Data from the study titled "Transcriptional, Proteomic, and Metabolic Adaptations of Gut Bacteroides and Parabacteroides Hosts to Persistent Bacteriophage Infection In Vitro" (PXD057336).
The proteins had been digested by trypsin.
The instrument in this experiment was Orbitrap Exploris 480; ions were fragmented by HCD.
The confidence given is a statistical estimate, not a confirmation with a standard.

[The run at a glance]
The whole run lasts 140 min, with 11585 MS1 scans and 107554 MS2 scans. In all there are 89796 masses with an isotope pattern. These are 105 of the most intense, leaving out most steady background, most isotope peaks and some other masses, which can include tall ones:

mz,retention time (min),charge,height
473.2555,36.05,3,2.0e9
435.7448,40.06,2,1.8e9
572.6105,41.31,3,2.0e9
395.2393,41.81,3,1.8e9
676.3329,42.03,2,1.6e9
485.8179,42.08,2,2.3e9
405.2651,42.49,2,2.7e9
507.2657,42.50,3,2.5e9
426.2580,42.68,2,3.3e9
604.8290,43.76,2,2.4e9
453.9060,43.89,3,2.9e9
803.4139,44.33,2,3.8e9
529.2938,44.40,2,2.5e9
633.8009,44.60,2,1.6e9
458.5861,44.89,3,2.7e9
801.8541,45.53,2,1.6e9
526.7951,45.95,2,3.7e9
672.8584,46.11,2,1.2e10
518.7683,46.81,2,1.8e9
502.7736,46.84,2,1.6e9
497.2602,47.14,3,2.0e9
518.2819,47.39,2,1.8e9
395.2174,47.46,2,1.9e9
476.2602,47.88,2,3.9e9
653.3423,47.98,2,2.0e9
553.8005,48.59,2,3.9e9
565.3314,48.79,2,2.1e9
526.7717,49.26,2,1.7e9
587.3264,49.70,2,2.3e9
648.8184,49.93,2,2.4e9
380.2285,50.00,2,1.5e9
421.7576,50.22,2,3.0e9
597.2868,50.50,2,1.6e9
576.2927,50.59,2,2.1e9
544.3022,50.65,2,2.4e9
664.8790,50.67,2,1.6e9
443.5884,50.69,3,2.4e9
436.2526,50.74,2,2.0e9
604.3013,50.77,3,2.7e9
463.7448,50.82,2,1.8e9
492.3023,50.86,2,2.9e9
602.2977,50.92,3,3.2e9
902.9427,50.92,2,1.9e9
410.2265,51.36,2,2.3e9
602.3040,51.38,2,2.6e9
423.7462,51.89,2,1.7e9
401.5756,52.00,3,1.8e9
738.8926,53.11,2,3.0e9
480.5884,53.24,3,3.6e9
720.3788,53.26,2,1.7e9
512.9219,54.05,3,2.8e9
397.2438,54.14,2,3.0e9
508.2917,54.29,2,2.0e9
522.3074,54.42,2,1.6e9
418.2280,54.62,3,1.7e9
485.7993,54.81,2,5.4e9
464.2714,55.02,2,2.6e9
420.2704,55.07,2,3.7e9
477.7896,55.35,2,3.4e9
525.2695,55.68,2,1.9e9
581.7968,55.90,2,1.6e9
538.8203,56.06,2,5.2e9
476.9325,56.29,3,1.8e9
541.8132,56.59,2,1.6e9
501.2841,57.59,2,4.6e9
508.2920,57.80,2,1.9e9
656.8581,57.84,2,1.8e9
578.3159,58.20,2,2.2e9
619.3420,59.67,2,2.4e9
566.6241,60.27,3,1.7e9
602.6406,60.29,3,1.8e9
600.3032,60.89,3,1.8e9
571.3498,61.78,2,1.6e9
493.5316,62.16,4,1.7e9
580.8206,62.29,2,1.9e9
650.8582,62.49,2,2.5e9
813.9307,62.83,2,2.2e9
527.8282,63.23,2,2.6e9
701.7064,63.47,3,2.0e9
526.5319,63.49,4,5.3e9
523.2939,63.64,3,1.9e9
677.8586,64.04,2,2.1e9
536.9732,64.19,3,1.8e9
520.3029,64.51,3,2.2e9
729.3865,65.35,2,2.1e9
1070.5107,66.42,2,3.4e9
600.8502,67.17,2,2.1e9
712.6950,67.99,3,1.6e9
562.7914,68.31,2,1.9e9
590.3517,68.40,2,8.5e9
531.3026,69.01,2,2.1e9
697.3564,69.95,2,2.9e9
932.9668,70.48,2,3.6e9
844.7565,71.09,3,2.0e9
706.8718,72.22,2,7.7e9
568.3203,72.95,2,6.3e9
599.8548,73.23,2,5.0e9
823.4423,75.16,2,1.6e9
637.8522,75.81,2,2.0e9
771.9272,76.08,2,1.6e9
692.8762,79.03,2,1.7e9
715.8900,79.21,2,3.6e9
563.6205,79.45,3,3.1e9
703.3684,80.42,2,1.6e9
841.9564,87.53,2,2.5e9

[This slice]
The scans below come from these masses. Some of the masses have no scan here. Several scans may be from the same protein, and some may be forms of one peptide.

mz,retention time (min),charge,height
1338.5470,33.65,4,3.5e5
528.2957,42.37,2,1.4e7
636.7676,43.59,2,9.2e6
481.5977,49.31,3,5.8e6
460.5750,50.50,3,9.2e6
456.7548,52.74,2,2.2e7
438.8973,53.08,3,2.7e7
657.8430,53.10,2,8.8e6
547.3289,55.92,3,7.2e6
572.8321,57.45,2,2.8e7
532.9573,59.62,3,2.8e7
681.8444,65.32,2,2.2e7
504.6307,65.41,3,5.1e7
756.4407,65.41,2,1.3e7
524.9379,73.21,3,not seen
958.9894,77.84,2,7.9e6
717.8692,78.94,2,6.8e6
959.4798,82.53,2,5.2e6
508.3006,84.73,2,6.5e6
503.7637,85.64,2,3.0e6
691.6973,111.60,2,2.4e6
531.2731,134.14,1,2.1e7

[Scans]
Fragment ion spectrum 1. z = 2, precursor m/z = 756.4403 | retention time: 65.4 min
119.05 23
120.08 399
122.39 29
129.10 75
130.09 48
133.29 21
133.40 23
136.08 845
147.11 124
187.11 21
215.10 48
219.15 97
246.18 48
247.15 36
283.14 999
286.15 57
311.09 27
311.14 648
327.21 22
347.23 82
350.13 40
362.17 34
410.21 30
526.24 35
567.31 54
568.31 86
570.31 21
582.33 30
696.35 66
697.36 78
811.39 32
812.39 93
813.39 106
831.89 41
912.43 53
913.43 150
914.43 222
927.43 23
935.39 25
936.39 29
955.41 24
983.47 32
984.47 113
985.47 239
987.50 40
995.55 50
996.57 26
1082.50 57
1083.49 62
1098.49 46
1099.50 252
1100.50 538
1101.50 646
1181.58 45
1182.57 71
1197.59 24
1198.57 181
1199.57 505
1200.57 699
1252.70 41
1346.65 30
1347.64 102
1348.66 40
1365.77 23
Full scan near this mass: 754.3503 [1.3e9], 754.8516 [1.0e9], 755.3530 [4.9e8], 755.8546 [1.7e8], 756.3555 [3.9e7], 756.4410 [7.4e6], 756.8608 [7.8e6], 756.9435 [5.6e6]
Proposed peptide: IGRPITLEDVSAIK
Chance of being right: 0.90
From: Nucleoside kinase (DWW10_12305, A0A412Y7U8, Bacteroides intestinalis)
Interpreted peaks:
119.05 23 n/a
120.08 399 n/a
122.39 29 n/a
129.10 75 y1-H2O
130.09 48 y1-NH3
133.29 21 n/a
133.40 23 n/a
136.08 845 n/a
147.11 124 y1
187.11 21 n/a
215.10 48 n/a
219.15 97 n/a
246.18 48 n/a
247.15 36 n/a
283.14 999 n/a
286.15 57 n/a
311.09 27 n/a
311.14 648 n/a
327.21 22 b3
347.23 82 n/a
350.13 40 n/a
362.17 34 n/a
410.21 30 n/a
526.24 35 n/a
567.31 54 n/a
568.31 86 n/a
570.31 21 n/a
582.33 30 b11-H2O^2+
696.35 66 n/a
697.36 78 n/a
811.39 32 n/a
812.39 93 n/a
813.39 106 n/a
831.89 41 n/a
912.43 53 n/a
913.43 150 n/a
914.43 222 n/a
927.43 23 n/a
935.39 25 n/a
936.39 29 n/a
955.41 24 n/a
983.47 32 n/a
984.47 113 n/a
985.47 239 n/a
987.50 40 n/a
995.55 50 b9
996.57 26 n/a
1082.50 57 n/a
1083.49 62 n/a
1098.49 46 n/a
1099.50 252 n/a
1100.50 538 n/a
1101.50 646 n/a
1181.58 45 n/a
1182.57 71 n/a
1197.59 24 n/a
1198.57 181 n/a
1199.57 505 n/a
1200.57 699 n/a
1252.70 41 b12
1346.65 30 n/a
1347.64 102 n/a
1348.66 40 n/a
1365.77 23 b13

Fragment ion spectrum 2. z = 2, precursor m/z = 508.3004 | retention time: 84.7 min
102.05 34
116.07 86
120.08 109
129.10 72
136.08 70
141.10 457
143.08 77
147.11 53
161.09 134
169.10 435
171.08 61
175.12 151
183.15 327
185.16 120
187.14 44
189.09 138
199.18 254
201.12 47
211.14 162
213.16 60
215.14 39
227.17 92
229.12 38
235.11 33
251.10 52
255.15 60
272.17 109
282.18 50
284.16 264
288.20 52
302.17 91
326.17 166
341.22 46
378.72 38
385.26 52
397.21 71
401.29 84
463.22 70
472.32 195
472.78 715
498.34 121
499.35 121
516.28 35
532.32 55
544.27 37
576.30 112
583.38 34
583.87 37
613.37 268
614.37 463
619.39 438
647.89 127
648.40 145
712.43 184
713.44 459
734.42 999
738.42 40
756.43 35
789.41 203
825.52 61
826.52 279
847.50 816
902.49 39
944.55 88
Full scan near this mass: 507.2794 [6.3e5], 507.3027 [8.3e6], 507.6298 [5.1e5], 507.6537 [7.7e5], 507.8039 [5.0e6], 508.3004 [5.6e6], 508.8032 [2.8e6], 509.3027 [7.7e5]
Proposed peptide: APLDFAIIR
Chance of being right: 0.99
From: Uncharacterized protein (EAJ06_16830, A0A4Q5HAS3, Bacteroides intestinalis)
Interpreted peaks:
102.05 34 n/a
116.07 86 n/a
120.08 109 imm(F)
129.10 72 n/a
136.08 70 n/a
141.10 457 a2
143.08 77 n/a
147.11 53 n/a
161.09 134 n/a
169.10 435 b2
171.08 61 n/a
175.12 151 y1
183.15 327 internal-PL-CO
185.16 120 n/a
187.14 44 n/a
189.09 138 n/a
199.18 254 internal-II-CO
201.12 47 internal-LD-CO
211.14 162 internal-PL
213.16 60 n/a
215.14 39 n/a
227.17 92 internal-II
229.12 38 internal-LD
235.11 33 n/a
251.10 52 n/a
255.15 60 n/a
272.17 109 n/a
282.18 50 b3
284.16 264 n/a
288.20 52 y2
302.17 91 n/a
326.17 166 internal-PLD
341.22 46 n/a
378.72 38 n/a
385.26 52 n/a
397.21 71 b4
401.29 84 y3
463.22 70 n/a
472.32 195 y4
472.78 715 y8^2+
498.34 121 n/a
499.35 121 n/a
516.28 35 a5
532.32 55 n/a
544.27 37 b5
576.30 112 n/a
583.38 34 n/a
583.87 37 n/a
613.37 268 n/a
614.37 463 n/a
619.39 438 y5
647.89 127 n/a
648.40 145 n/a
712.43 184 n/a
713.44 459 n/a
734.42 999 y6
738.42 40 n/a
756.43 35 n/a
789.41 203 n/a
825.52 61 n/a
826.52 279 n/a
847.50 816 y7
902.49 39 n/a
944.55 88 y8
Further peaks fit a co-eluting peptide: STLVDLLPR, 2+, precursor 507.30. Ions: 189.09 = b2, 272.17 = y2, 302.17 = b3, 385.26 = y3, 498.34 = y4, 613.37 = y5, 712.43 = y6, 825.52 = y7

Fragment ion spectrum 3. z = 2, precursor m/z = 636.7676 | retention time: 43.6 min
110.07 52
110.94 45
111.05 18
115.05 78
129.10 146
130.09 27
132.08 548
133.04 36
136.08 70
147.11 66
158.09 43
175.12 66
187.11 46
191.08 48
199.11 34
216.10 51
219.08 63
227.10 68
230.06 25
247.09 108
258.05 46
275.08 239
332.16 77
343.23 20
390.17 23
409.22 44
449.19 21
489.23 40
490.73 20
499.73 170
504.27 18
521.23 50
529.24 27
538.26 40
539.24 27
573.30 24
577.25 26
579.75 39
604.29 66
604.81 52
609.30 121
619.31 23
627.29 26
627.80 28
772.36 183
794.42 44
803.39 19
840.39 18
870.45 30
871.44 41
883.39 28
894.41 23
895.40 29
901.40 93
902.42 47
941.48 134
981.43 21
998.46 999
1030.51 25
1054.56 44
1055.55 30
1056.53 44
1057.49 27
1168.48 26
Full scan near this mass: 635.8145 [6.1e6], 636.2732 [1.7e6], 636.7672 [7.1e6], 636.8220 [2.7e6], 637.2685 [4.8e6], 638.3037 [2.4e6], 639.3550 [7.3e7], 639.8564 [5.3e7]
Proposed peptide: NC[Carbamidomethyl]PEYAEAYR
Chance of being right: 0.99
From: Nucleoside kinase (DWW10_12305, A0A412Y7U8, Bacteroides intestinalis)
Interpreted peaks:
110.07 52 n/a
110.94 45 n/a
111.05 18 n/a
115.05 78 n/a
129.10 146 n/a
130.09 27 n/a
132.08 548 n/a
133.04 36 imm(C(cam))
136.08 70 imm(Y)
147.11 66 n/a
158.09 43 y1-NH3
175.12 66 y1
187.11 46 n/a
191.08 48 n/a
199.11 34 internal-PE-CO
216.10 51 n/a
219.08 63 n/a
227.10 68 internal-PE
230.06 25 n/a
247.09 108 a2
258.05 46 b2-NH3
275.08 239 b2
332.16 77 n/a
343.23 20 n/a
390.17 23 internal-PEY
409.22 44 y3
449.19 21 n/a
489.23 40 n/a
490.73 20 y8-H2O^2+
499.73 170 y8^2+
504.27 18 n/a
521.23 50 n/a
529.24 27 n/a
538.26 40 y4
539.24 27 n/a
573.30 24 n/a
577.25 26 n/a
579.75 39 y9^2+
604.29 66 n/a
604.81 52 n/a
609.30 121 y5
619.31 23 n/a
627.29 26 n/a
627.80 28 n/a
772.36 183 y6
794.42 44 n/a
803.39 19 n/a
840.39 18 n/a
870.45 30 n/a
871.44 41 n/a
883.39 28 y7-H2O
894.41 23 n/a
895.40 29 n/a
901.40 93 y7
902.42 47 n/a
941.48 134 n/a
981.43 21 y8-NH3
998.46 999 y8
1030.51 25 n/a
1054.56 44 n/a
1055.55 30 n/a
1056.53 44 n/a
1057.49 27 n/a
1168.48 26 n/a

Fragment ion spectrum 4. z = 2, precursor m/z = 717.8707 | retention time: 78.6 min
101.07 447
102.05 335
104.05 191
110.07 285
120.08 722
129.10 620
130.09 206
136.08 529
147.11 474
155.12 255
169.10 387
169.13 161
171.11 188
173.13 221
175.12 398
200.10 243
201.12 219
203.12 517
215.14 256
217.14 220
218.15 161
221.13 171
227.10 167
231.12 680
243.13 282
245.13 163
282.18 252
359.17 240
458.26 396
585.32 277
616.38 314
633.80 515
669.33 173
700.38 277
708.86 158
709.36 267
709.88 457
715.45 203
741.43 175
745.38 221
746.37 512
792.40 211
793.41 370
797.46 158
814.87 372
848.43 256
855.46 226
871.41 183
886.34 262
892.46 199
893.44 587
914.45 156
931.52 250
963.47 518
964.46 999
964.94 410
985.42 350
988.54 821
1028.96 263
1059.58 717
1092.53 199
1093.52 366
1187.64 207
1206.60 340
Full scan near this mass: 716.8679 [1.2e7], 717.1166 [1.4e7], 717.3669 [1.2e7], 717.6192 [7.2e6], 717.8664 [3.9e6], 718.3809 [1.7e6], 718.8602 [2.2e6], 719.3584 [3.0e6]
Proposed peptide: no reliable match

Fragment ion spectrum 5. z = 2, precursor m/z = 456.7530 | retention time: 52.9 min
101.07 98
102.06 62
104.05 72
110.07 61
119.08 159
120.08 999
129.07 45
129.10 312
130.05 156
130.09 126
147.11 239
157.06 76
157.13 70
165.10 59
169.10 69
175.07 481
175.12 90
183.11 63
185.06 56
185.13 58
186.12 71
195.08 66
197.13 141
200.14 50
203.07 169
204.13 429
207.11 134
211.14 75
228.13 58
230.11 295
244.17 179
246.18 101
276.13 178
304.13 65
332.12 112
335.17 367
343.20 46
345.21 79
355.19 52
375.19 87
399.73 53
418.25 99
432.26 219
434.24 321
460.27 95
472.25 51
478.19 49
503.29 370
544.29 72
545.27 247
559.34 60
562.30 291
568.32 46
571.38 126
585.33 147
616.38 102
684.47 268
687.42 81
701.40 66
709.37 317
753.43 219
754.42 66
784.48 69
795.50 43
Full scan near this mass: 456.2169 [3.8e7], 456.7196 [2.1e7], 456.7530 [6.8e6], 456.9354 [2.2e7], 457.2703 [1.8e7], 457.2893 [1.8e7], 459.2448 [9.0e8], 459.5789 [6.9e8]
Proposed peptide: no peptide assigned
Part of the spectrum fits: DSFQVMGK, 2+, precursor 456.22. Ions: 147.11 = y1, 203.07 = b2, 204.13 = y2, 335.17 = y3, 434.24 = y4, 478.19 = b4, 562.30 = y5, 709.37 = y6

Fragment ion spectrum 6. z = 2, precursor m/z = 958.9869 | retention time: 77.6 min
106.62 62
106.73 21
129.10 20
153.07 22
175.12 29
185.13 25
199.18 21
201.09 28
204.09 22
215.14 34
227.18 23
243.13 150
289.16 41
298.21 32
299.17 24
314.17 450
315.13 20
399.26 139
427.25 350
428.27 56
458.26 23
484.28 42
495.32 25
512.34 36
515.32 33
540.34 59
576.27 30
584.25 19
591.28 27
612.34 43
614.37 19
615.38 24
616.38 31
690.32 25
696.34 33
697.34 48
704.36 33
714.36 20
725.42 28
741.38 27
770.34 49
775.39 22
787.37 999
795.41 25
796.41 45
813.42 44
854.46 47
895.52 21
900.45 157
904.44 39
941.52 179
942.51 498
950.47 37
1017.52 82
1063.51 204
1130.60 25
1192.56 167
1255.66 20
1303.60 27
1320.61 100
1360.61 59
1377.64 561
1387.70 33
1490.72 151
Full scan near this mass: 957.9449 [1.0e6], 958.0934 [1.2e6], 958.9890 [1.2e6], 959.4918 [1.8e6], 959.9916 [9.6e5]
Proposed peptide: IEALIGQEYIPNGTENR
Chance of being right: 0.99
From: Sporulation related domain protein (BILFYP9_04866, A0A6N2XI74, Bacteroides intestinalis)
Interpreted peaks:
106.62 62 n/a
106.73 21 n/a
129.10 20 n/a
153.07 22 n/a
175.12 29 y1
185.13 25 internal-AL
199.18 21 internal-LI-CO
201.09 28 internal-EA
204.09 22 n/a
215.14 34 a2
227.18 23 internal-LI
243.13 150 b2
289.16 41 y2
298.21 32 internal-ALI
299.17 24 internal-IGQ
314.17 450 b3
315.13 20 internal-GQE
399.26 139 a4
427.25 350 b4
428.27 56 n/a
458.26 23 n/a
484.28 42 n/a
495.32 25 n/a
512.34 36 a5
515.32 33 n/a
540.34 59 b5
576.27 30 y5
584.25 19 n/a
591.28 27 n/a
612.34 43 n/a
614.37 19 n/a
615.38 24 n/a
616.38 31 n/a
690.32 25 y6
696.34 33 n/a
697.34 48 n/a
704.36 33 n/a
714.36 20 n/a
725.42 28 b7
741.38 27 n/a
770.34 49 y7-NH3
775.39 22 n/a
787.37 999 y7
795.41 25 n/a
796.41 45 n/a
813.42 44 n/a
854.46 47 b8
895.52 21 n/a
900.45 157 y8
904.44 39 n/a
941.52 179 n/a
942.51 498 n/a
950.47 37 precursor-NH3^2+
1017.52 82 b9
1063.51 204 y9
1130.60 25 b10
1192.56 167 y10
1255.66 20 n/a
1303.60 27 y11-NH3
1320.61 100 y11
1360.61 59 y12-NH3
1377.64 561 y12
1387.70 33 n/a
1490.72 151 y13

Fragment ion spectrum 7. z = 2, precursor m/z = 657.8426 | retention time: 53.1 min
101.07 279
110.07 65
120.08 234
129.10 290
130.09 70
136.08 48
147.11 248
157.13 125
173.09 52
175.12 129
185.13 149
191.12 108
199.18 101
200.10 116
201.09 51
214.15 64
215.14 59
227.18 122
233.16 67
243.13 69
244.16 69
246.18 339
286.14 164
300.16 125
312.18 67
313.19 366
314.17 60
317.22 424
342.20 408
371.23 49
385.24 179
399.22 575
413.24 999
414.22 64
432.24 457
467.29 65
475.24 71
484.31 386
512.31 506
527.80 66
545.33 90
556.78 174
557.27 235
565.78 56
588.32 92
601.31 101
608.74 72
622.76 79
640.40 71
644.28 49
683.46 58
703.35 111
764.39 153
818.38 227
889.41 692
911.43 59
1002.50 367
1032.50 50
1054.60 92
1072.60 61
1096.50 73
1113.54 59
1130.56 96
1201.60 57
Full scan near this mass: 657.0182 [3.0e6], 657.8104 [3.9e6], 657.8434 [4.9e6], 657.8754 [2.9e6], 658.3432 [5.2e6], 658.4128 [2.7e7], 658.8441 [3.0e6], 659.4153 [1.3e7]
Proposed peptide: IAQIADDIYHR
Chance of being right: 0.99
From: Nucleoside kinase (DWW10_12305, A0A412Y7U8, Bacteroides intestinalis)
Interpreted peaks:
101.07 279 imm(Q)
110.07 65 imm(H)
120.08 234 n/a
129.10 290 n/a
130.09 70 n/a
136.08 48 imm(Y)
147.11 248 n/a
157.13 125 a2
173.09 52 n/a
175.12 129 y1
185.13 149 b2
191.12 108 n/a
199.18 101 n/a
200.10 116 n/a
201.09 51 n/a
214.15 64 n/a
215.14 59 n/a
227.18 122 n/a
233.16 67 n/a
243.13 69 n/a
244.16 69 n/a
246.18 339 n/a
286.14 164 n/a
300.16 125 internal-IAD
312.18 67 y2
313.19 366 b3
314.17 60 n/a
317.22 424 n/a
342.20 408 n/a
371.23 49 n/a
385.24 179 n/a
399.22 575 n/a
413.24 999 n/a
414.22 64 n/a
432.24 457 n/a
467.29 65 n/a
475.24 71 y3
484.31 386 n/a
512.31 506 n/a
527.80 66 n/a
545.33 90 n/a
556.78 174 y9-H2O^2+
557.27 235 y9-NH3^2+
565.78 56 y9^2+
588.32 92 y4
601.31 101 y10^2+
608.74 72 n/a
622.76 79 n/a
640.40 71 n/a
644.28 49 n/a
683.46 58 n/a
703.35 111 y5
764.39 153 n/a
818.38 227 y6
889.41 692 y7
911.43 59 n/a
1002.50 367 y8
1032.50 50 n/a
1054.60 92 n/a
1072.60 61 n/a
1096.50 73 n/a
1113.54 59 y9-NH3
1130.56 96 y9
1201.60 57 y10

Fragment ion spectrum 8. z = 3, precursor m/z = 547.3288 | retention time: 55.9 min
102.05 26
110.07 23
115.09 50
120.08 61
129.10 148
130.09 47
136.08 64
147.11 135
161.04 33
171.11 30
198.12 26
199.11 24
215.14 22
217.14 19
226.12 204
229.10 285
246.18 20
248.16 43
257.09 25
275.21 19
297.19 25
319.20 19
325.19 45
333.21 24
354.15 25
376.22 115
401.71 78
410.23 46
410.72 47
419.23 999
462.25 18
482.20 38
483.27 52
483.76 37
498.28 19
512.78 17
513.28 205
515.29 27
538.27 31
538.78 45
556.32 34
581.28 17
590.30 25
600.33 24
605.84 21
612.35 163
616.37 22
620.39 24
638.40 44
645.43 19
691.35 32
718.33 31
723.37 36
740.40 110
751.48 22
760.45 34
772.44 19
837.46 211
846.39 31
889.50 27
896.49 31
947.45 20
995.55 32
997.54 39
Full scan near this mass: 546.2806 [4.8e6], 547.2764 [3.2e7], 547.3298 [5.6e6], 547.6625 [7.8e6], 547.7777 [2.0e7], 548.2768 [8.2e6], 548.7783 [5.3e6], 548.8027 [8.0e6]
Proposed peptide: IGRPITLEDVSAIKK
Chance of being right: 0.90
From: Nucleoside kinase (DWW10_12305, A0A412Y7U8, Bacteroides intestinalis)
Interpreted peaks:
102.05 26 imm(E)
110.07 23 n/a
115.09 50 n/a
120.08 61 n/a
129.10 148 y1-H2O
130.09 47 y1-NH3
136.08 64 n/a
147.11 135 y1
161.04 33 n/a
171.11 30 b2
198.12 26 n/a
199.11 24 n/a
215.14 22 n/a
217.14 19 n/a
226.12 204 n/a
229.10 285 n/a
246.18 20 n/a
248.16 43 n/a
257.09 25 n/a
275.21 19 y2
297.19 25 n/a
319.20 19 n/a
325.19 45 n/a
333.21 24 n/a
354.15 25 n/a
376.22 115 n/a
401.71 78 n/a
410.23 46 n/a
410.72 47 n/a
419.23 999 n/a
462.25 18 n/a
482.20 38 n/a
483.27 52 n/a
483.76 37 n/a
498.28 19 b9^2+
512.78 17 n/a
513.28 205 n/a
515.29 27 n/a
538.27 31 n/a
538.78 45 n/a
556.32 34 n/a
581.28 17 n/a
590.30 25 n/a
600.33 24 n/a
605.84 21 n/a
612.35 163 n/a
616.37 22 n/a
620.39 24 b6-H2O
638.40 44 b6
645.43 19 y6
691.35 32 n/a
718.33 31 n/a
723.37 36 n/a
740.40 110 n/a
751.48 22 b7
760.45 34 y7
772.44 19 n/a
837.46 211 n/a
846.39 31 n/a
889.50 27 y8
896.49 31 n/a
947.45 20 n/a
995.55 32 b9
997.54 39 n/a

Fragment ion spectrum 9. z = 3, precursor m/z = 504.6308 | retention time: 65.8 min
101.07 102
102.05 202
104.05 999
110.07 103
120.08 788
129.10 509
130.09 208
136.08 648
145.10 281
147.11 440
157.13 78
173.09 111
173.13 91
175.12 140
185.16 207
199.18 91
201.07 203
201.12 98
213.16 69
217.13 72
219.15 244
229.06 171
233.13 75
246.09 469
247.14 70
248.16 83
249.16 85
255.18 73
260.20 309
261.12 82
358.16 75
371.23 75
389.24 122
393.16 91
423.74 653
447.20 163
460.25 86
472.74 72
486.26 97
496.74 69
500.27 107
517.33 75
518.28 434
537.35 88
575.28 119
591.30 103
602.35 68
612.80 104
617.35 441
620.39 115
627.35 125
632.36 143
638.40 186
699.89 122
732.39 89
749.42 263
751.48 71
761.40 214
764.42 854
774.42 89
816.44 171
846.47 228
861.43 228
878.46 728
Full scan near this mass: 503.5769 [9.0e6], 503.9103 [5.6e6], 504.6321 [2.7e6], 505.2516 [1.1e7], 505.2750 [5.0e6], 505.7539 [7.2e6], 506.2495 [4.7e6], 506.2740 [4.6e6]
Compared with scan 8, the neutral mass is about 128.09 Da lighter. The peaks in common include that scan's b6, b7 and y1. Shifted by that mass: that scan's y6 to 517.33 (y5 here), y7 to 632.36 (y6 here), y8 to 761.40 (y7 here).
Proposed peptide: IGRPITLEDVSAIK
Chance of being right: 0.90
From: Nucleoside kinase (DWW10_12305, A0A412Y7U8, Bacteroides intestinalis)
Interpreted peaks:
101.07 102 n/a
102.05 202 imm(E)
104.05 999 n/a
110.07 103 n/a
120.08 788 n/a
129.10 509 y1-H2O
130.09 208 y1-NH3
136.08 648 n/a
145.10 281 n/a
147.11 440 y1
157.13 78 n/a
173.09 111 n/a
173.13 91 n/a
175.12 140 n/a
185.16 207 n/a
199.18 91 n/a
201.07 203 n/a
201.12 98 y4-NH3^2+
213.16 69 n/a
217.13 72 n/a
219.15 244 n/a
229.06 171 n/a
233.13 75 n/a
246.09 469 n/a
247.14 70 n/a
248.16 83 n/a
249.16 85 n/a
255.18 73 n/a
260.20 309 y2
261.12 82 n/a
358.16 75 n/a
371.23 75 n/a
389.24 122 n/a
393.16 91 n/a
423.74 653 n/a
447.20 163 n/a
460.25 86 n/a
472.74 72 n/a
486.26 97 n/a
496.74 69 n/a
500.27 107 n/a
517.33 75 y5
518.28 434 n/a
537.35 88 b5
575.28 119 n/a
591.30 103 n/a
602.35 68 n/a
612.80 104 n/a
617.35 441 n/a
620.39 115 b6-H2O
627.35 125 n/a
632.36 143 y6
638.40 186 b6
699.89 122 n/a
732.39 89 n/a
749.42 263 n/a
751.48 71 b7
761.40 214 y7
764.42 854 n/a
774.42 89 n/a
816.44 171 n/a
846.47 228 n/a
861.43 228 n/a
878.46 728 n/a
Further peaks fit a co-eluting peptide: MNFVEELK, 2+, precursor 505.25. Ions: 246.09 = b2, 393.16 = b3, 518.28 = y4, 617.35 = y5, 764.42 = y6, 878.46 = y7

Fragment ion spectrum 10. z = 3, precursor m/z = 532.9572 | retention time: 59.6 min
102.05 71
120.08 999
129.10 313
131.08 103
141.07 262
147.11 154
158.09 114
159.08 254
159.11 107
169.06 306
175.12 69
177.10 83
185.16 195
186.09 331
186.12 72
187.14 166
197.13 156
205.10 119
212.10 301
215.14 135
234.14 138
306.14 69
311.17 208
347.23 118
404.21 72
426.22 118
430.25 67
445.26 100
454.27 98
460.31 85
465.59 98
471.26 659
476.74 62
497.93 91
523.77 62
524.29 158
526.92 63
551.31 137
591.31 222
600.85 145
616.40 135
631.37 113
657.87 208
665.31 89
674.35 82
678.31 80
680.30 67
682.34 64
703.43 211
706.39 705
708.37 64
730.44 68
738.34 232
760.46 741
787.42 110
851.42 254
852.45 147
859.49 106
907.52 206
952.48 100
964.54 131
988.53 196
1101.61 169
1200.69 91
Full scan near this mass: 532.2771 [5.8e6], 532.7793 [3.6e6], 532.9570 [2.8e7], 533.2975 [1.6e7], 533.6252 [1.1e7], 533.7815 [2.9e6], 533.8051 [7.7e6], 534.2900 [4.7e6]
Proposed peptide: ANPNVLEEVVKQEK
Chance of being right: 0.99
From: Nucleoside kinase (DWW10_12305, A0A412Y7U8, Bacteroides intestinalis)
Interpreted peaks:
102.05 71 imm(E)
120.08 999 n/a
129.10 313 y1-H2O
131.08 103 n/a
141.07 262 n/a
147.11 154 y1
158.09 114 a2
159.08 254 n/a
159.11 107 n/a
169.06 306 b2-NH3
175.12 69 n/a
177.10 83 n/a
185.16 195 n/a
186.09 331 b2
186.12 72 n/a
187.14 166 n/a
197.13 156 n/a
205.10 119 n/a
212.10 301 n/a
215.14 135 n/a
234.14 138 n/a
306.14 69 n/a
311.17 208 internal-PNV
347.23 118 n/a
404.21 72 y3
426.22 118 n/a
430.25 67 y7^2+
445.26 100 n/a
454.27 98 n/a
460.31 85 n/a
465.59 98 n/a
471.26 659 y12^3+
476.74 62 n/a
497.93 91 n/a
523.77 62 n/a
524.29 158 n/a
526.92 63 n/a
551.31 137 y9^2+
591.31 222 n/a
600.85 145 y10^2+
616.40 135 n/a
631.37 113 y5
657.87 208 y11^2+
665.31 89 n/a
674.35 82 n/a
678.31 80 n/a
680.30 67 n/a
682.34 64 internal-PNVLEE
703.43 211 n/a
706.39 705 y12^2+
708.37 64 n/a
730.44 68 y6
738.34 232 n/a
760.46 741 n/a
787.42 110 n/a
851.42 254 n/a
852.45 147 n/a
859.49 106 y7
907.52 206 n/a
952.48 100 n/a
964.54 131 n/a
988.53 196 y8
1101.61 169 y9
1200.69 91 y10
Further peaks fit a co-eluting peptide: TGFGSGVIISK, 2+, precursor 533.30. Ions: 159.08 = b2, 234.14 = y2, 306.14 = b3, 347.23 = y3, 460.31 = y4, 616.40 = y6, 703.43 = y7, 760.46 = y8, 907.52 = y9, 964.54 = y10

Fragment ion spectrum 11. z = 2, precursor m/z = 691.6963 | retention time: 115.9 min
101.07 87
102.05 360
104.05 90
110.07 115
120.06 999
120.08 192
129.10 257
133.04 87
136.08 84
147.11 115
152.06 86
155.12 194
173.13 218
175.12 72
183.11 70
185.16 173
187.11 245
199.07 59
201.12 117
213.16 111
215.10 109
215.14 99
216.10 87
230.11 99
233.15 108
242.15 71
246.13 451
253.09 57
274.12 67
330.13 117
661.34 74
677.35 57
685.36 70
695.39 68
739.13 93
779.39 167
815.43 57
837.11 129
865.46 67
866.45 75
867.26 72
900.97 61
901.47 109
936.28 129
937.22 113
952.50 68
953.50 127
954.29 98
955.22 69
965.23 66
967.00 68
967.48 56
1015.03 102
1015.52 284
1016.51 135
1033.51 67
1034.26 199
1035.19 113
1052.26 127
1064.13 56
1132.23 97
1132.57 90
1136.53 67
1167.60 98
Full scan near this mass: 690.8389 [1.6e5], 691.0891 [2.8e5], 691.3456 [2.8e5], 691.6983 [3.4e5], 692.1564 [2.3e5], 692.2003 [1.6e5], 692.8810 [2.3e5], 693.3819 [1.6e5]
Proposed peptide: no confident match

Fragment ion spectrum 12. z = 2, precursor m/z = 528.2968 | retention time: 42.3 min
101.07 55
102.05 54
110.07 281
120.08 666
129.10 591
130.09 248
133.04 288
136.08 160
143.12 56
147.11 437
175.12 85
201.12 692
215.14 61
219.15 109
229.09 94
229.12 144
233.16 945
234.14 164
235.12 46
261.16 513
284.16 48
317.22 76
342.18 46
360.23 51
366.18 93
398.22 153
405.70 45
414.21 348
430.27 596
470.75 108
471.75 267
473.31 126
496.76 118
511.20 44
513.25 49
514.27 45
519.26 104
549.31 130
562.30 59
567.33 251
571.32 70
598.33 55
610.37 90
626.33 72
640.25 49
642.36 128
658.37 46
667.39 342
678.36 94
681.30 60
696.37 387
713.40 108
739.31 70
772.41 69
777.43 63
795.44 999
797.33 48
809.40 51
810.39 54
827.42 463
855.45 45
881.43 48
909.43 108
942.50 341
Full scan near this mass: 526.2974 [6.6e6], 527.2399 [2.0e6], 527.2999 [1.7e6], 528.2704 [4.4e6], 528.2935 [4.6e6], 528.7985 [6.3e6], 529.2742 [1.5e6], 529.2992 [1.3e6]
Proposed peptide: LFVEHPVSK
Chance of being right: 0.99
From: Nucleoside kinase (DWW10_12305, A0A412Y7U8, Bacteroides intestinalis)
Interpreted peaks:
101.07 55 n/a
102.05 54 imm(E)
110.07 281 imm(H)
120.08 666 imm(F)
129.10 591 y1-H2O
130.09 248 y1-NH3
133.04 288 n/a
136.08 160 n/a
143.12 56 n/a
147.11 437 y1
175.12 85 n/a
201.12 692 n/a
215.14 61 n/a
219.15 109 n/a
229.09 94 n/a
229.12 144 n/a
233.16 945 a2
234.14 164 y2
235.12 46 internal-HP
261.16 513 b2
284.16 48 y5^2+
317.22 76 n/a
342.18 46 n/a
360.23 51 b3
366.18 93 internal-VEH
398.22 153 y7^2+
405.70 45 n/a
414.21 348 n/a
430.27 596 y4
470.75 108 n/a
471.75 267 y8^2+
473.31 126 n/a
496.76 118 n/a
511.20 44 n/a
513.25 49 internal-FVEH
514.27 45 n/a
519.26 104 n/a
549.31 130 y5-H2O
562.30 59 n/a
567.33 251 y5
571.32 70 n/a
598.33 55 a5
610.37 90 n/a
626.33 72 b5
640.25 49 n/a
642.36 128 n/a
658.37 46 n/a
667.39 342 n/a
678.36 94 y6-H2O
681.30 60 n/a
696.37 387 y6
713.40 108 n/a
739.31 70 n/a
772.41 69 n/a
777.43 63 y7-H2O
795.44 999 y7
797.33 48 n/a
809.40 51 n/a
810.39 54 n/a
827.42 463 n/a
855.45 45 n/a
881.43 48 n/a
909.43 108 n/a
942.50 341 y8
Further peaks fit a co-eluting peptide: DLC[Carbamidomethyl]GHGVGIK, 2+, precursor 528.27. Ions: 229.12 = b2, 317.22 = y3, 473.31 = y5, 640.25 = b6, 667.39 = y7, 739.31 = b7, 827.42 = y8, 909.43 = b9

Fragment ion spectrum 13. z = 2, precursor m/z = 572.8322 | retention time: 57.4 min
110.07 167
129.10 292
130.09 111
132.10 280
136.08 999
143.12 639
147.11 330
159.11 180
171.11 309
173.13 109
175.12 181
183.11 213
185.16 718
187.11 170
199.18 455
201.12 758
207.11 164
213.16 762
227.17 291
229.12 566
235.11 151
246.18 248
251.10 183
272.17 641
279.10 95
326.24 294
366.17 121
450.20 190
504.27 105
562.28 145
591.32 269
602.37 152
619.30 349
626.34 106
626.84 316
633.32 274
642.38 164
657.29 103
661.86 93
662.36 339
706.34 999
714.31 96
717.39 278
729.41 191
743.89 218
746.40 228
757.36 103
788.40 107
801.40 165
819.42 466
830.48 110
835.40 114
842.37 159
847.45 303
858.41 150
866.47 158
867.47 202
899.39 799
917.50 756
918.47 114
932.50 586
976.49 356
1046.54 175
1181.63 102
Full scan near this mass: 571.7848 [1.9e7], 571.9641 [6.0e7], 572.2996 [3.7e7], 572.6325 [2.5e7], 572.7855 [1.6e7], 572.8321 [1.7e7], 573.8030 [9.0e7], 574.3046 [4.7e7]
Proposed peptide: LVLISGPSSSGK
Chance of being right: 0.99
From: Nucleoside kinase (DWW10_12305, A0A412Y7U8, Bacteroides intestinalis)
Interpreted peaks:
110.07 167 n/a
129.10 292 y1-H2O
130.09 111 y1-NH3
132.10 280 n/a
136.08 999 n/a
143.12 639 n/a
147.11 330 y1
159.11 180 n/a
171.11 309 n/a
173.13 109 n/a
175.12 181 n/a
183.11 213 n/a
185.16 718 a2
187.11 170 y2-NH3
199.18 455 n/a
201.12 758 n/a
207.11 164 n/a
213.16 762 b2
227.17 291 n/a
229.12 566 n/a
235.11 151 n/a
246.18 248 n/a
251.10 183 n/a
272.17 641 n/a
279.10 95 n/a
326.24 294 b3
366.17 121 n/a
450.20 190 n/a
504.27 105 n/a
562.28 145 y6
591.32 269 n/a
602.37 152 n/a
619.30 349 y7
626.34 106 n/a
626.84 316 n/a
633.32 274 n/a
642.38 164 n/a
657.29 103 n/a
661.86 93 n/a
662.36 339 n/a
706.34 999 y8
714.31 96 n/a
717.39 278 n/a
729.41 191 n/a
743.89 218 n/a
746.40 228 n/a
757.36 103 n/a
788.40 107 n/a
801.40 165 y9-H2O
819.42 466 y9
830.48 110 n/a
835.40 114 n/a
842.37 159 n/a
847.45 303 n/a
858.41 150 n/a
866.47 158 n/a
867.47 202 n/a
899.39 799 n/a
917.50 756 n/a
918.47 114 n/a
932.50 586 y10
976.49 356 n/a
1046.54 175 n/a
1181.63 102 n/a
Further peaks fit a co-eluting peptide: AVETLEDTLR, 2+, precursor 573.80. Ions: 171.11 = b2, 175.12 = y1, 504.27 = y4, 633.32 = y5, 746.40 = y6, 847.45 = y7, 976.49 = y8

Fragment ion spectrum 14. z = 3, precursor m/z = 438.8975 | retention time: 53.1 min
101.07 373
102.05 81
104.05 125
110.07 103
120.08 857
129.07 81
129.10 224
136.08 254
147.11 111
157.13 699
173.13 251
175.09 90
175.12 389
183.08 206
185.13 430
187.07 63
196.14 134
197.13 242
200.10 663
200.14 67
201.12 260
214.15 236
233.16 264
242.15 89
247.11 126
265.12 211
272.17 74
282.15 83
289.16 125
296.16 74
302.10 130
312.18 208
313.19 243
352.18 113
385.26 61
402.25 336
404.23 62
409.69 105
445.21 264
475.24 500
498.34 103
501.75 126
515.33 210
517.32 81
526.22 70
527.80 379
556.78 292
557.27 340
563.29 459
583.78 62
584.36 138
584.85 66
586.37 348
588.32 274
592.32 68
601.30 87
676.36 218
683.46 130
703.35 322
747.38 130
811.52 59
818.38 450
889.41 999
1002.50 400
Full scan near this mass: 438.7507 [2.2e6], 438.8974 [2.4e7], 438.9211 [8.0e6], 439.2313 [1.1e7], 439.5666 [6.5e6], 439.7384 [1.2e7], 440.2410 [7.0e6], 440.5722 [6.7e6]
The same neutral mass as scan 7, in a different charge state and at about the same time. Recurring here: scan 7's y2, y3, y4, y5, y6, y7, y8 and y10^2+.
Proposed peptide: IAQIADDIYHR
Chance of being right: 0.99
From: Nucleoside kinase (DWW10_12305, A0A412Y7U8, Bacteroides intestinalis)
Interpreted peaks:
101.07 373 imm(Q)
102.05 81 n/a
104.05 125 n/a
110.07 103 imm(H)
120.08 857 n/a
129.07 81 n/a
129.10 224 n/a
136.08 254 imm(Y)
147.11 111 n/a
157.13 699 a2
173.13 251 n/a
175.09 90 n/a
175.12 389 y1
183.08 206 n/a
185.13 430 b2
187.07 63 internal-AD
196.14 134 n/a
197.13 242 n/a
200.10 663 internal-AQ
200.14 67 n/a
201.12 260 n/a
214.15 236 internal-QI-CO
233.16 264 n/a
242.15 89 internal-QI
247.11 126 n/a
265.12 211 n/a
272.17 74 n/a
282.15 83 n/a
289.16 125 n/a
296.16 74 b3-NH3
302.10 130 internal-ADD
312.18 208 y2
313.19 243 b3
352.18 113 y5^2+
385.26 61 n/a
402.25 336 n/a
404.23 62 n/a
409.69 105 y6^2+
445.21 264 y7^2+
475.24 500 y3
498.34 103 n/a
501.75 126 y8^2+
515.33 210 n/a
517.32 81 n/a
526.22 70 n/a
527.80 379 n/a
556.78 292 y9-H2O^2+
557.27 340 y9-NH3^2+
563.29 459 n/a
583.78 62 n/a
584.36 138 n/a
584.85 66 n/a
586.37 348 n/a
588.32 274 y4
592.32 68 n/a
601.30 87 y10^2+
676.36 218 n/a
683.46 130 n/a
703.35 322 y5
747.38 130 n/a
811.52 59 n/a
818.38 450 y6
889.41 999 y7
1002.50 400 y8
Further peaks fit a co-eluting peptide: FLNEQGKILPR, 3+, precursor 438.92. Ions: 272.17 = y2, 385.26 = y3, 498.34 = y4, 683.46 = y6, 811.52 = y7

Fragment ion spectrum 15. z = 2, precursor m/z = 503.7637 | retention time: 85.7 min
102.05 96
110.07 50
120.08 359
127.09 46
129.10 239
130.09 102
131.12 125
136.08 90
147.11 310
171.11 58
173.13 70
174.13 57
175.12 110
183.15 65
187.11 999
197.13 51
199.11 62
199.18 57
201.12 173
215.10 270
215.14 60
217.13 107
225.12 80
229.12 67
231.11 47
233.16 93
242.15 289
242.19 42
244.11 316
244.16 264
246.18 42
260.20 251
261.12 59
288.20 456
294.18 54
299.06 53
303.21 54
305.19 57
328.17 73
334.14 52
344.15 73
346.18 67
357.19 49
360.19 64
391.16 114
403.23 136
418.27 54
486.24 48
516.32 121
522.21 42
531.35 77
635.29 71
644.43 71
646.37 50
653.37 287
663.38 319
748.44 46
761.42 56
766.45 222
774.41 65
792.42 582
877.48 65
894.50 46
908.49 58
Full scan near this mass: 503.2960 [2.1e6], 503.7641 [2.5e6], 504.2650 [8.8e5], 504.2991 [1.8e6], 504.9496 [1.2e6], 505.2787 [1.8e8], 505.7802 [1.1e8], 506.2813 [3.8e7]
Proposed peptide: DVEFLDIR
Chance of being right: 0.99
From: Nucleoside kinase (DWW10_12305, A0A412Y7U8, Bacteroides intestinalis)
Interpreted peaks:
102.05 96 imm(E)
110.07 50 n/a
120.08 359 imm(F)
127.09 46 n/a
129.10 239 n/a
130.09 102 n/a
131.12 125 n/a
136.08 90 n/a
147.11 310 n/a
171.11 58 n/a
173.13 70 n/a
174.13 57 n/a
175.12 110 y1
183.15 65 n/a
187.11 999 a2
197.13 51 n/a
199.11 62 n/a
199.18 57 n/a
201.12 173 internal-VE-CO
215.10 270 b2
215.14 60 n/a
217.13 107 n/a
225.12 80 n/a
229.12 67 internal-VE
231.11 47 n/a
233.16 93 n/a
242.15 289 n/a
242.19 42 n/a
244.11 316 n/a
244.16 264 n/a
246.18 42 n/a
260.20 251 n/a
261.12 59 n/a
288.20 456 y2
294.18 54 n/a
299.06 53 n/a
303.21 54 n/a
305.19 57 n/a
328.17 73 n/a
334.14 52 n/a
344.15 73 b3
346.18 67 n/a
357.19 49 n/a
360.19 64 n/a
391.16 114 n/a
403.23 136 y3
418.27 54 n/a
486.24 48 n/a
516.32 121 y4
522.21 42 n/a
531.35 77 n/a
635.29 71 n/a
644.43 71 n/a
646.37 50 n/a
653.37 287 n/a
663.38 319 y5
748.44 46 n/a
761.42 56 n/a
766.45 222 n/a
774.41 65 y6-H2O
792.42 582 y6
877.48 65 n/a
894.50 46 n/a
908.49 58 n/a

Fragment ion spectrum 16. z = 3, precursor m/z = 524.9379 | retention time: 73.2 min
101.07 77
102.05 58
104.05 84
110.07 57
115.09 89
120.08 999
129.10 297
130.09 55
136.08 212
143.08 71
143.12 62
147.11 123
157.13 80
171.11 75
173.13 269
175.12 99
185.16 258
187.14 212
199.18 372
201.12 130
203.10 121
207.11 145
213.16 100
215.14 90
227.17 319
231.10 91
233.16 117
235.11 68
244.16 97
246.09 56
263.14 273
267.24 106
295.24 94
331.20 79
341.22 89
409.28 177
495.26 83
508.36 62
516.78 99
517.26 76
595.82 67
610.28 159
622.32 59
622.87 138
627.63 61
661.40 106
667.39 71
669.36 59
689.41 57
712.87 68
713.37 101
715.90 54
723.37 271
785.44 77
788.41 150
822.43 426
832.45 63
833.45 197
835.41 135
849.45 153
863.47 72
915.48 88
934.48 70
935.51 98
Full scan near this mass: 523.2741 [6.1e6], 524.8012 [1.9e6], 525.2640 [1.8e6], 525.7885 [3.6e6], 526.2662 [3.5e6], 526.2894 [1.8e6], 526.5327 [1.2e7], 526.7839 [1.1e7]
Proposed peptide: FSFFKDQVEISPK selected as M+1
Chance of being right: 0.75
Interpreted peaks:
101.07 77 imm(Q)
102.05 58 imm(E)
104.05 84 n/a
110.07 57 n/a
115.09 89 n/a
120.08 999 imm(F)
129.10 297 y1-H2O
130.09 55 y1-NH3
136.08 212 n/a
143.08 71 n/a
143.12 62 n/a
147.11 123 y1
157.13 80 n/a
171.11 75 n/a
173.13 269 n/a
175.12 99 n/a
185.16 258 n/a
187.14 212 n/a
199.18 372 n/a
201.12 130 n/a
203.10 121 n/a
207.11 145 a2
213.16 100 n/a
215.14 90 n/a
227.17 319 n/a
231.10 91 n/a
233.16 117 n/a
235.11 68 b2
244.16 97 y2
246.09 56 n/a
263.14 273 n/a
267.24 106 n/a
295.24 94 n/a
331.20 79 y3
341.22 89 n/a
409.28 177 n/a
495.26 83 n/a
508.36 62 n/a
516.78 99 n/a
517.26 76 n/a
595.82 67 y10^2+
610.28 159 n/a
622.32 59 n/a
622.87 138 n/a
627.63 61 n/a
661.40 106 n/a
667.39 71 n/a
669.36 59 y11^2+
689.41 57 n/a
712.87 68 y12^2+
713.37 101 y12^2+ isotope
715.90 54 n/a
723.37 271 n/a
785.44 77 n/a
788.41 150 n/a
822.43 426 n/a
832.45 63 n/a
833.45 197 n/a
835.41 135 n/a
849.45 153 n/a
863.47 72 n/a
915.48 88 y8
934.48 70 n/a
935.51 98 n/a

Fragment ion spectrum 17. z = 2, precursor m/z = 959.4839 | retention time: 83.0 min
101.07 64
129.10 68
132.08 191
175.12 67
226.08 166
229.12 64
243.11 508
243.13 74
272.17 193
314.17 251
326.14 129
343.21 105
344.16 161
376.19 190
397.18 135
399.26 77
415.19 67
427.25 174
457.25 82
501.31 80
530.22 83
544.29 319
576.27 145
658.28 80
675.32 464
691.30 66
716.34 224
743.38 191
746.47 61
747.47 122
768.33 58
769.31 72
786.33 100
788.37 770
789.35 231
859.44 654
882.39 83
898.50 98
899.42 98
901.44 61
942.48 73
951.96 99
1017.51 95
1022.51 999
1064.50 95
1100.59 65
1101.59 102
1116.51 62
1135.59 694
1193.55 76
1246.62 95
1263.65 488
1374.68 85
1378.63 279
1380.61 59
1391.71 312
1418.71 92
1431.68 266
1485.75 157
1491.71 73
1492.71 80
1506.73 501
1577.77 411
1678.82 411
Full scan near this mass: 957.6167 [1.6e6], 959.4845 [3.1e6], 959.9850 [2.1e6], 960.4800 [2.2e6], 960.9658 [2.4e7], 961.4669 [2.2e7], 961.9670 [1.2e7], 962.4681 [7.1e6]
Against scan 6, this peptide measures about 0.99 Da heavier. Recurring here: scan 6's b2, b3, b4, y1 and y5. Moved by the same mass: that scan's y6 to 691.30, y8 to 901.44, y9 to 1064.50, y10 to 1193.55, y12 to 1378.63.
Proposed peptide: IEALIGQEYIPN[Deamidated]GTENR
Chance of being right: 0.95
From: Sporulation related domain protein (BILFYP9_04866, A0A6N2XI74, Bacteroides intestinalis)
Interpreted peaks:
101.07 64 imm(Q)
129.10 68 n/a
132.08 191 n/a
175.12 67 y1
226.08 166 n/a
229.12 64 n/a
243.11 508 n/a
243.13 74 b2
272.17 193 n/a
314.17 251 b3
326.14 129 n/a
343.21 105 n/a
344.16 161 n/a
376.19 190 n/a
397.18 135 n/a
399.26 77 a4
415.19 67 n/a
427.25 174 b4
457.25 82 n/a
501.31 80 n/a
530.22 83 n/a
544.29 319 n/a
576.27 145 y5
658.28 80 n/a
675.32 464 n/a
691.30 66 y6
716.34 224 n/a
743.38 191 n/a
746.47 61 n/a
747.47 122 n/a
768.33 58 n/a
769.31 72 n/a
786.33 100 n/a
788.37 770 n/a
789.35 231 n/a
859.44 654 n/a
882.39 83 n/a
898.50 98 n/a
899.42 98 n/a
901.44 61 y8
942.48 73 n/a
951.96 99 n/a
1017.51 95 n/a
1022.51 999 n/a
1064.50 95 y9
1100.59 65 n/a
1101.59 102 n/a
1116.51 62 n/a
1135.59 694 n/a
1193.55 76 y10
1246.62 95 n/a
1263.65 488 n/a
1374.68 85 n/a
1378.63 279 y12
1380.61 59 n/a
1391.71 312 n/a
1418.71 92 n/a
1431.68 266 n/a
1485.75 157 n/a
1491.71 73 y13
1492.71 80 y13 isotope
1506.73 501 n/a
1577.77 411 n/a
1678.82 411 n/a

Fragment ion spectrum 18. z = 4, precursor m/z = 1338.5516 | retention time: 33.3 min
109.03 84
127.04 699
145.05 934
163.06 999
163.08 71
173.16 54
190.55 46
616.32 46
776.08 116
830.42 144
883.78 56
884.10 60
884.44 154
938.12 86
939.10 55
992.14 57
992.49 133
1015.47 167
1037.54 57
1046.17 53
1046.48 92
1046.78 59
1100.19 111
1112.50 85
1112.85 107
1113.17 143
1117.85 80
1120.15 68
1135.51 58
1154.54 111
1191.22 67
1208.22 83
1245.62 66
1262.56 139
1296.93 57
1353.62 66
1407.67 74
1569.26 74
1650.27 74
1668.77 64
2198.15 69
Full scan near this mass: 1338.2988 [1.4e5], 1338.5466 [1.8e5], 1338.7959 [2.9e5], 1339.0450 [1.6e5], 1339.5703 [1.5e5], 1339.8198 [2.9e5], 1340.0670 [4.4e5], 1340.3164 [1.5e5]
Proposed peptide: unassigned

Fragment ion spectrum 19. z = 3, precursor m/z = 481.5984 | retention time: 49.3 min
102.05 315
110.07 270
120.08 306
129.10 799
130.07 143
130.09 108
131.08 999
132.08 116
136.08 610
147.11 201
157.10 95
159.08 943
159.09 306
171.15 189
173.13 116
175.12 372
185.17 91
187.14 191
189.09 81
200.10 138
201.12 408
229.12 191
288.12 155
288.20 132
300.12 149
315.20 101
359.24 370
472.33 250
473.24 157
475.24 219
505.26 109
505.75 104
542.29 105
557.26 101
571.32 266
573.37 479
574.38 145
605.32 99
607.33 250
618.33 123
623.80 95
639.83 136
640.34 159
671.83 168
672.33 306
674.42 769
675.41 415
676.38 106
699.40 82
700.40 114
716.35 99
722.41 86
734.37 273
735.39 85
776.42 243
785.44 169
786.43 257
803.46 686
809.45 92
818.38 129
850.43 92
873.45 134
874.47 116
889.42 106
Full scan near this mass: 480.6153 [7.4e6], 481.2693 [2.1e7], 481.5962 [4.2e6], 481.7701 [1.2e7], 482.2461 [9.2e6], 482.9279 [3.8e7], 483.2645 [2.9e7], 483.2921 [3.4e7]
Relative to scan 14, the neutral mass is about 128.10 Da heavier. Recurring here: scan 14's y1, y3, y6 and y7.
Proposed peptide: KIAQIADDIYHR
Chance of being right: 0.90
From: Nucleoside kinase (DWW10_12305, A0A412Y7U8, Bacteroides intestinalis)
Interpreted peaks:
102.05 315 n/a
110.07 270 imm(H)
120.08 306 n/a
129.10 799 n/a
130.07 143 n/a
130.09 108 n/a
131.08 999 n/a
132.08 116 n/a
136.08 610 imm(Y)
147.11 201 n/a
157.10 95 n/a
159.08 943 n/a
159.09 306 n/a
171.15 189 n/a
173.13 116 n/a
175.12 372 y1
185.17 91 n/a
187.14 191 n/a
189.09 81 n/a
200.10 138 n/a
201.12 408 n/a
229.12 191 n/a
288.12 155 n/a
288.20 132 n/a
300.12 149 n/a
315.20 101 n/a
359.24 370 n/a
472.33 250 n/a
473.24 157 n/a
475.24 219 y3
505.26 109 n/a
505.75 104 n/a
542.29 105 n/a
557.26 101 n/a
571.32 266 n/a
573.37 479 n/a
574.38 145 n/a
605.32 99 n/a
607.33 250 n/a
618.33 123 n/a
623.80 95 n/a
639.83 136 n/a
640.34 159 n/a
671.83 168 n/a
672.33 306 n/a
674.42 769 n/a
675.41 415 n/a
676.38 106 n/a
699.40 82 n/a
700.40 114 n/a
716.35 99 n/a
722.41 86 b7-H2O
734.37 273 n/a
735.39 85 n/a
776.42 243 n/a
785.44 169 n/a
786.43 257 n/a
803.46 686 n/a
809.45 92 n/a
818.38 129 y6
850.43 92 n/a
873.45 134 n/a
874.47 116 n/a
889.42 106 y7
Further peaks fit a co-eluting peptide: SAETTLALR, 2+, precursor 481.27. Ions: 159.08 = b2, 288.12 = b3, 288.20 = y2, 359.24 = y3, 573.37 = y5, 674.42 = y6, 803.46 = y7

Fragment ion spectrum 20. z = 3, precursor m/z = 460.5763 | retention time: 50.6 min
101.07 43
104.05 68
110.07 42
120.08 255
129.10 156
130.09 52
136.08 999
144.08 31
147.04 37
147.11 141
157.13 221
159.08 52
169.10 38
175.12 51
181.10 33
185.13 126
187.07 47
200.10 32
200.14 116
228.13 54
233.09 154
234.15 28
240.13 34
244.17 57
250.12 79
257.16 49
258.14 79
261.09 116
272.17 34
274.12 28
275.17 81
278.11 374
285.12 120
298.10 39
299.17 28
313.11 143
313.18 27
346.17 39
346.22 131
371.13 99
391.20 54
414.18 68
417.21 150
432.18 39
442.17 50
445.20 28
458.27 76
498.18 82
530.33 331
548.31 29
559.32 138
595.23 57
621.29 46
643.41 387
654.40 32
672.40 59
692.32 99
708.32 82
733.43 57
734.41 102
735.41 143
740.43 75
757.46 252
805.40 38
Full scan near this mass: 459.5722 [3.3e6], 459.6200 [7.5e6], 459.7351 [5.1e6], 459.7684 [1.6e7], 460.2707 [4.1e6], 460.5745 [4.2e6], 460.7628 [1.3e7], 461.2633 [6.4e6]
Proposed peptide: C[Carbamidomethyl]HAEPILTSVPR
Chance of being right: 0.90
From: Nucleoside kinase (DWW10_12305, A0A412Y7U8, Bacteroides intestinalis)
Interpreted peaks:
101.07 43 n/a
104.05 68 n/a
110.07 42 imm(H)
120.08 255 n/a
129.10 156 n/a
130.09 52 n/a
136.08 999 n/a
144.08 31 n/a
147.04 37 n/a
147.11 141 n/a
157.13 221 n/a
159.08 52 n/a
169.10 38 n/a
175.12 51 y1
181.10 33 n/a
185.13 126 n/a
187.07 47 n/a
200.10 32 n/a
200.14 116 n/a
228.13 54 n/a
233.09 154 n/a
234.15 28 n/a
240.13 34 n/a
244.17 57 n/a
250.12 79 n/a
257.16 49 n/a
258.14 79 n/a
261.09 116 n/a
272.17 34 y2
274.12 28 n/a
275.17 81 n/a
278.11 374 n/a
285.12 120 n/a
298.10 39 b2
299.17 28 n/a
313.11 143 n/a
313.18 27 n/a
346.17 39 n/a
346.22 131 n/a
371.13 99 n/a
391.20 54 n/a
414.18 68 n/a
417.21 150 n/a
432.18 39 n/a
442.17 50 n/a
445.20 28 n/a
458.27 76 y4
498.18 82 b4
530.33 331 n/a
548.31 29 n/a
559.32 138 y5
595.23 57 b5
621.29 46 n/a
643.41 387 n/a
654.40 32 n/a
672.40 59 y6
692.32 99 n/a
708.32 82 b6
733.43 57 n/a
734.41 102 n/a
735.41 143 n/a
740.43 75 n/a
757.46 252 n/a
805.40 38 n/a

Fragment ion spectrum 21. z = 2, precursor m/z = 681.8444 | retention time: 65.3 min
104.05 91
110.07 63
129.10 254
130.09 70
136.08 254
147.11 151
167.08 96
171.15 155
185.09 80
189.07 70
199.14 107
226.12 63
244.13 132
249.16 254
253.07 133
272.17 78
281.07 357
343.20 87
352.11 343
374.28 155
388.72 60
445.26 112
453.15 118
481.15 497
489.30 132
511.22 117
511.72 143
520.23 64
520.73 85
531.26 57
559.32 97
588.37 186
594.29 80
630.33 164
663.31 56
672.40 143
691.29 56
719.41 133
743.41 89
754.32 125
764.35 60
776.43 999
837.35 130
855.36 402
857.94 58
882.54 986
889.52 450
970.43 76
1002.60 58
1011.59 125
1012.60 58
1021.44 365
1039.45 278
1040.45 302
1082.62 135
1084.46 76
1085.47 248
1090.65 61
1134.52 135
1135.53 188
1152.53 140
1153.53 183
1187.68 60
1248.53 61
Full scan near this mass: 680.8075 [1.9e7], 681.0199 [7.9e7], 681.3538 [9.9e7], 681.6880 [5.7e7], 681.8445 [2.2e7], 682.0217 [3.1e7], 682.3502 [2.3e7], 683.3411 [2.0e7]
Against scan 20, this peptide measures about 17.03 Da lighter. Recurring here: that scan's y2, y5 and y6. Moved by the same mass: that scan's b2 to 281.07, b4 to 481.15, b6 to 691.29.
Proposed peptide: C[Pyro-carbamidomethyl]HAEPILTSVPR
Chance of being right: 0.70
From: Nucleoside kinase (DWW10_12305, A0A412Y7U8, Bacteroides intestinalis), if the peptide is right
Interpreted peaks:
104.05 91 n/a
110.07 63 imm(H)
129.10 254 n/a
130.09 70 n/a
136.08 254 n/a
147.11 151 n/a
167.08 96 n/a
171.15 155 n/a
185.09 80 n/a
189.07 70 n/a
199.14 107 n/a
226.12 63 n/a
244.13 132 n/a
249.16 254 n/a
253.07 133 a2
272.17 78 y2
281.07 357 b2
343.20 87 n/a
352.11 343 b3
374.28 155 n/a
388.72 60 n/a
445.26 112 n/a
453.15 118 a4
481.15 497 b4
489.30 132 n/a
511.22 117 n/a
511.72 143 n/a
520.23 64 n/a
520.73 85 n/a
531.26 57 n/a
559.32 97 y5
588.37 186 n/a
594.29 80 n/a
630.33 164 n/a
663.31 56 n/a
672.40 143 y6
691.29 56 b6
719.41 133 n/a
743.41 89 n/a
754.32 125 n/a
764.35 60 n/a
776.43 999 n/a
837.35 130 n/a
855.36 402 n/a
857.94 58 n/a
882.54 986 y8
889.52 450 n/a
970.43 76 n/a
1002.60 58 n/a
1011.59 125 y9
1012.60 58 n/a
1021.44 365 n/a
1039.45 278 n/a
1040.45 302 n/a
1082.62 135 y10
1084.46 76 n/a
1085.47 248 n/a
1090.65 61 n/a
1134.52 135 n/a
1135.53 188 n/a
1152.53 140 n/a
1153.53 183 n/a
1187.68 60 n/a
1248.53 61 n/a

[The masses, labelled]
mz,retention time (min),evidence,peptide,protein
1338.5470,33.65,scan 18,not assigned,-
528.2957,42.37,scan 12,LFVEHPVSK,Nucleoside kinase (A0A412Y7U8)
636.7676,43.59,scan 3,NC[Carbamidomethyl]PEYAEAYR,Nucleoside kinase (A0A412Y7U8)
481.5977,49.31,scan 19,KIAQIADDIYHR,Nucleoside kinase (A0A412Y7U8)
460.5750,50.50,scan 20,C[Carbamidomethyl]HAEPILTSVPR,Nucleoside kinase (A0A412Y7U8)
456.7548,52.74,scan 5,not assigned,-
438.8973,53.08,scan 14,IAQIADDIYHR,Nucleoside kinase (A0A412Y7U8)
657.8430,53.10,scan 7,IAQIADDIYHR,Nucleoside kinase (A0A412Y7U8)
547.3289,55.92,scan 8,IGRPITLEDVSAIKK,Nucleoside kinase (A0A412Y7U8)
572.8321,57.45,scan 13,LVLISGPSSSGK,Nucleoside kinase (A0A412Y7U8)
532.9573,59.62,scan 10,ANPNVLEEVVKQEK,Nucleoside kinase (A0A412Y7U8)
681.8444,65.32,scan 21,C[Pyro-carbamidomethyl]HAEPILTSVPR (uncertain),"Nucleoside kinase (A0A412Y7U8), if the peptide is right"
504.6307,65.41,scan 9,IGRPITLEDVSAIK,Nucleoside kinase (A0A412Y7U8)
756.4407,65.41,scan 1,IGRPITLEDVSAIK,Nucleoside kinase (A0A412Y7U8)
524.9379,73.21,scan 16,FSFFKDQVEISPK selected as M+1 (uncertain),-
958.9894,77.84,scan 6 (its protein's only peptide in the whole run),IEALIGQEYIPNGTENR,Sporulation related domain protein (A0A6N2XI74) (rests on one peptide)
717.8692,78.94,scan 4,not assigned,-
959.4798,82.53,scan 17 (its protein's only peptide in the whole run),IEALIGQEYIPN[Deamidated]GTENR,Sporulation related domain protein (A0A6N2XI74) (rests on one peptide)
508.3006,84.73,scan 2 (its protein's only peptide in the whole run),APLDFAIIR,Uncharacterized protein (A0A4Q5HAS3) (rests on one peptide)
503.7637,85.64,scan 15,DVEFLDIR,Nucleoside kinase (A0A412Y7U8)
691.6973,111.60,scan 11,not assigned,-
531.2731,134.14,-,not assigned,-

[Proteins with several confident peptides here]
- Scans 1, 3, 7, 8, 9, 10, 12, 13, 14, 15, 19 and 20: 10 peptides of Nucleoside kinase (DWW10_12305, A0A412Y7U8, Bacteroides intestinalis). These scans cover residues 60-67, 96-104, 112-126, 215-228, 274-285, 294-305 and 503-524 of its 557 residues. Scan 21 may belong here too.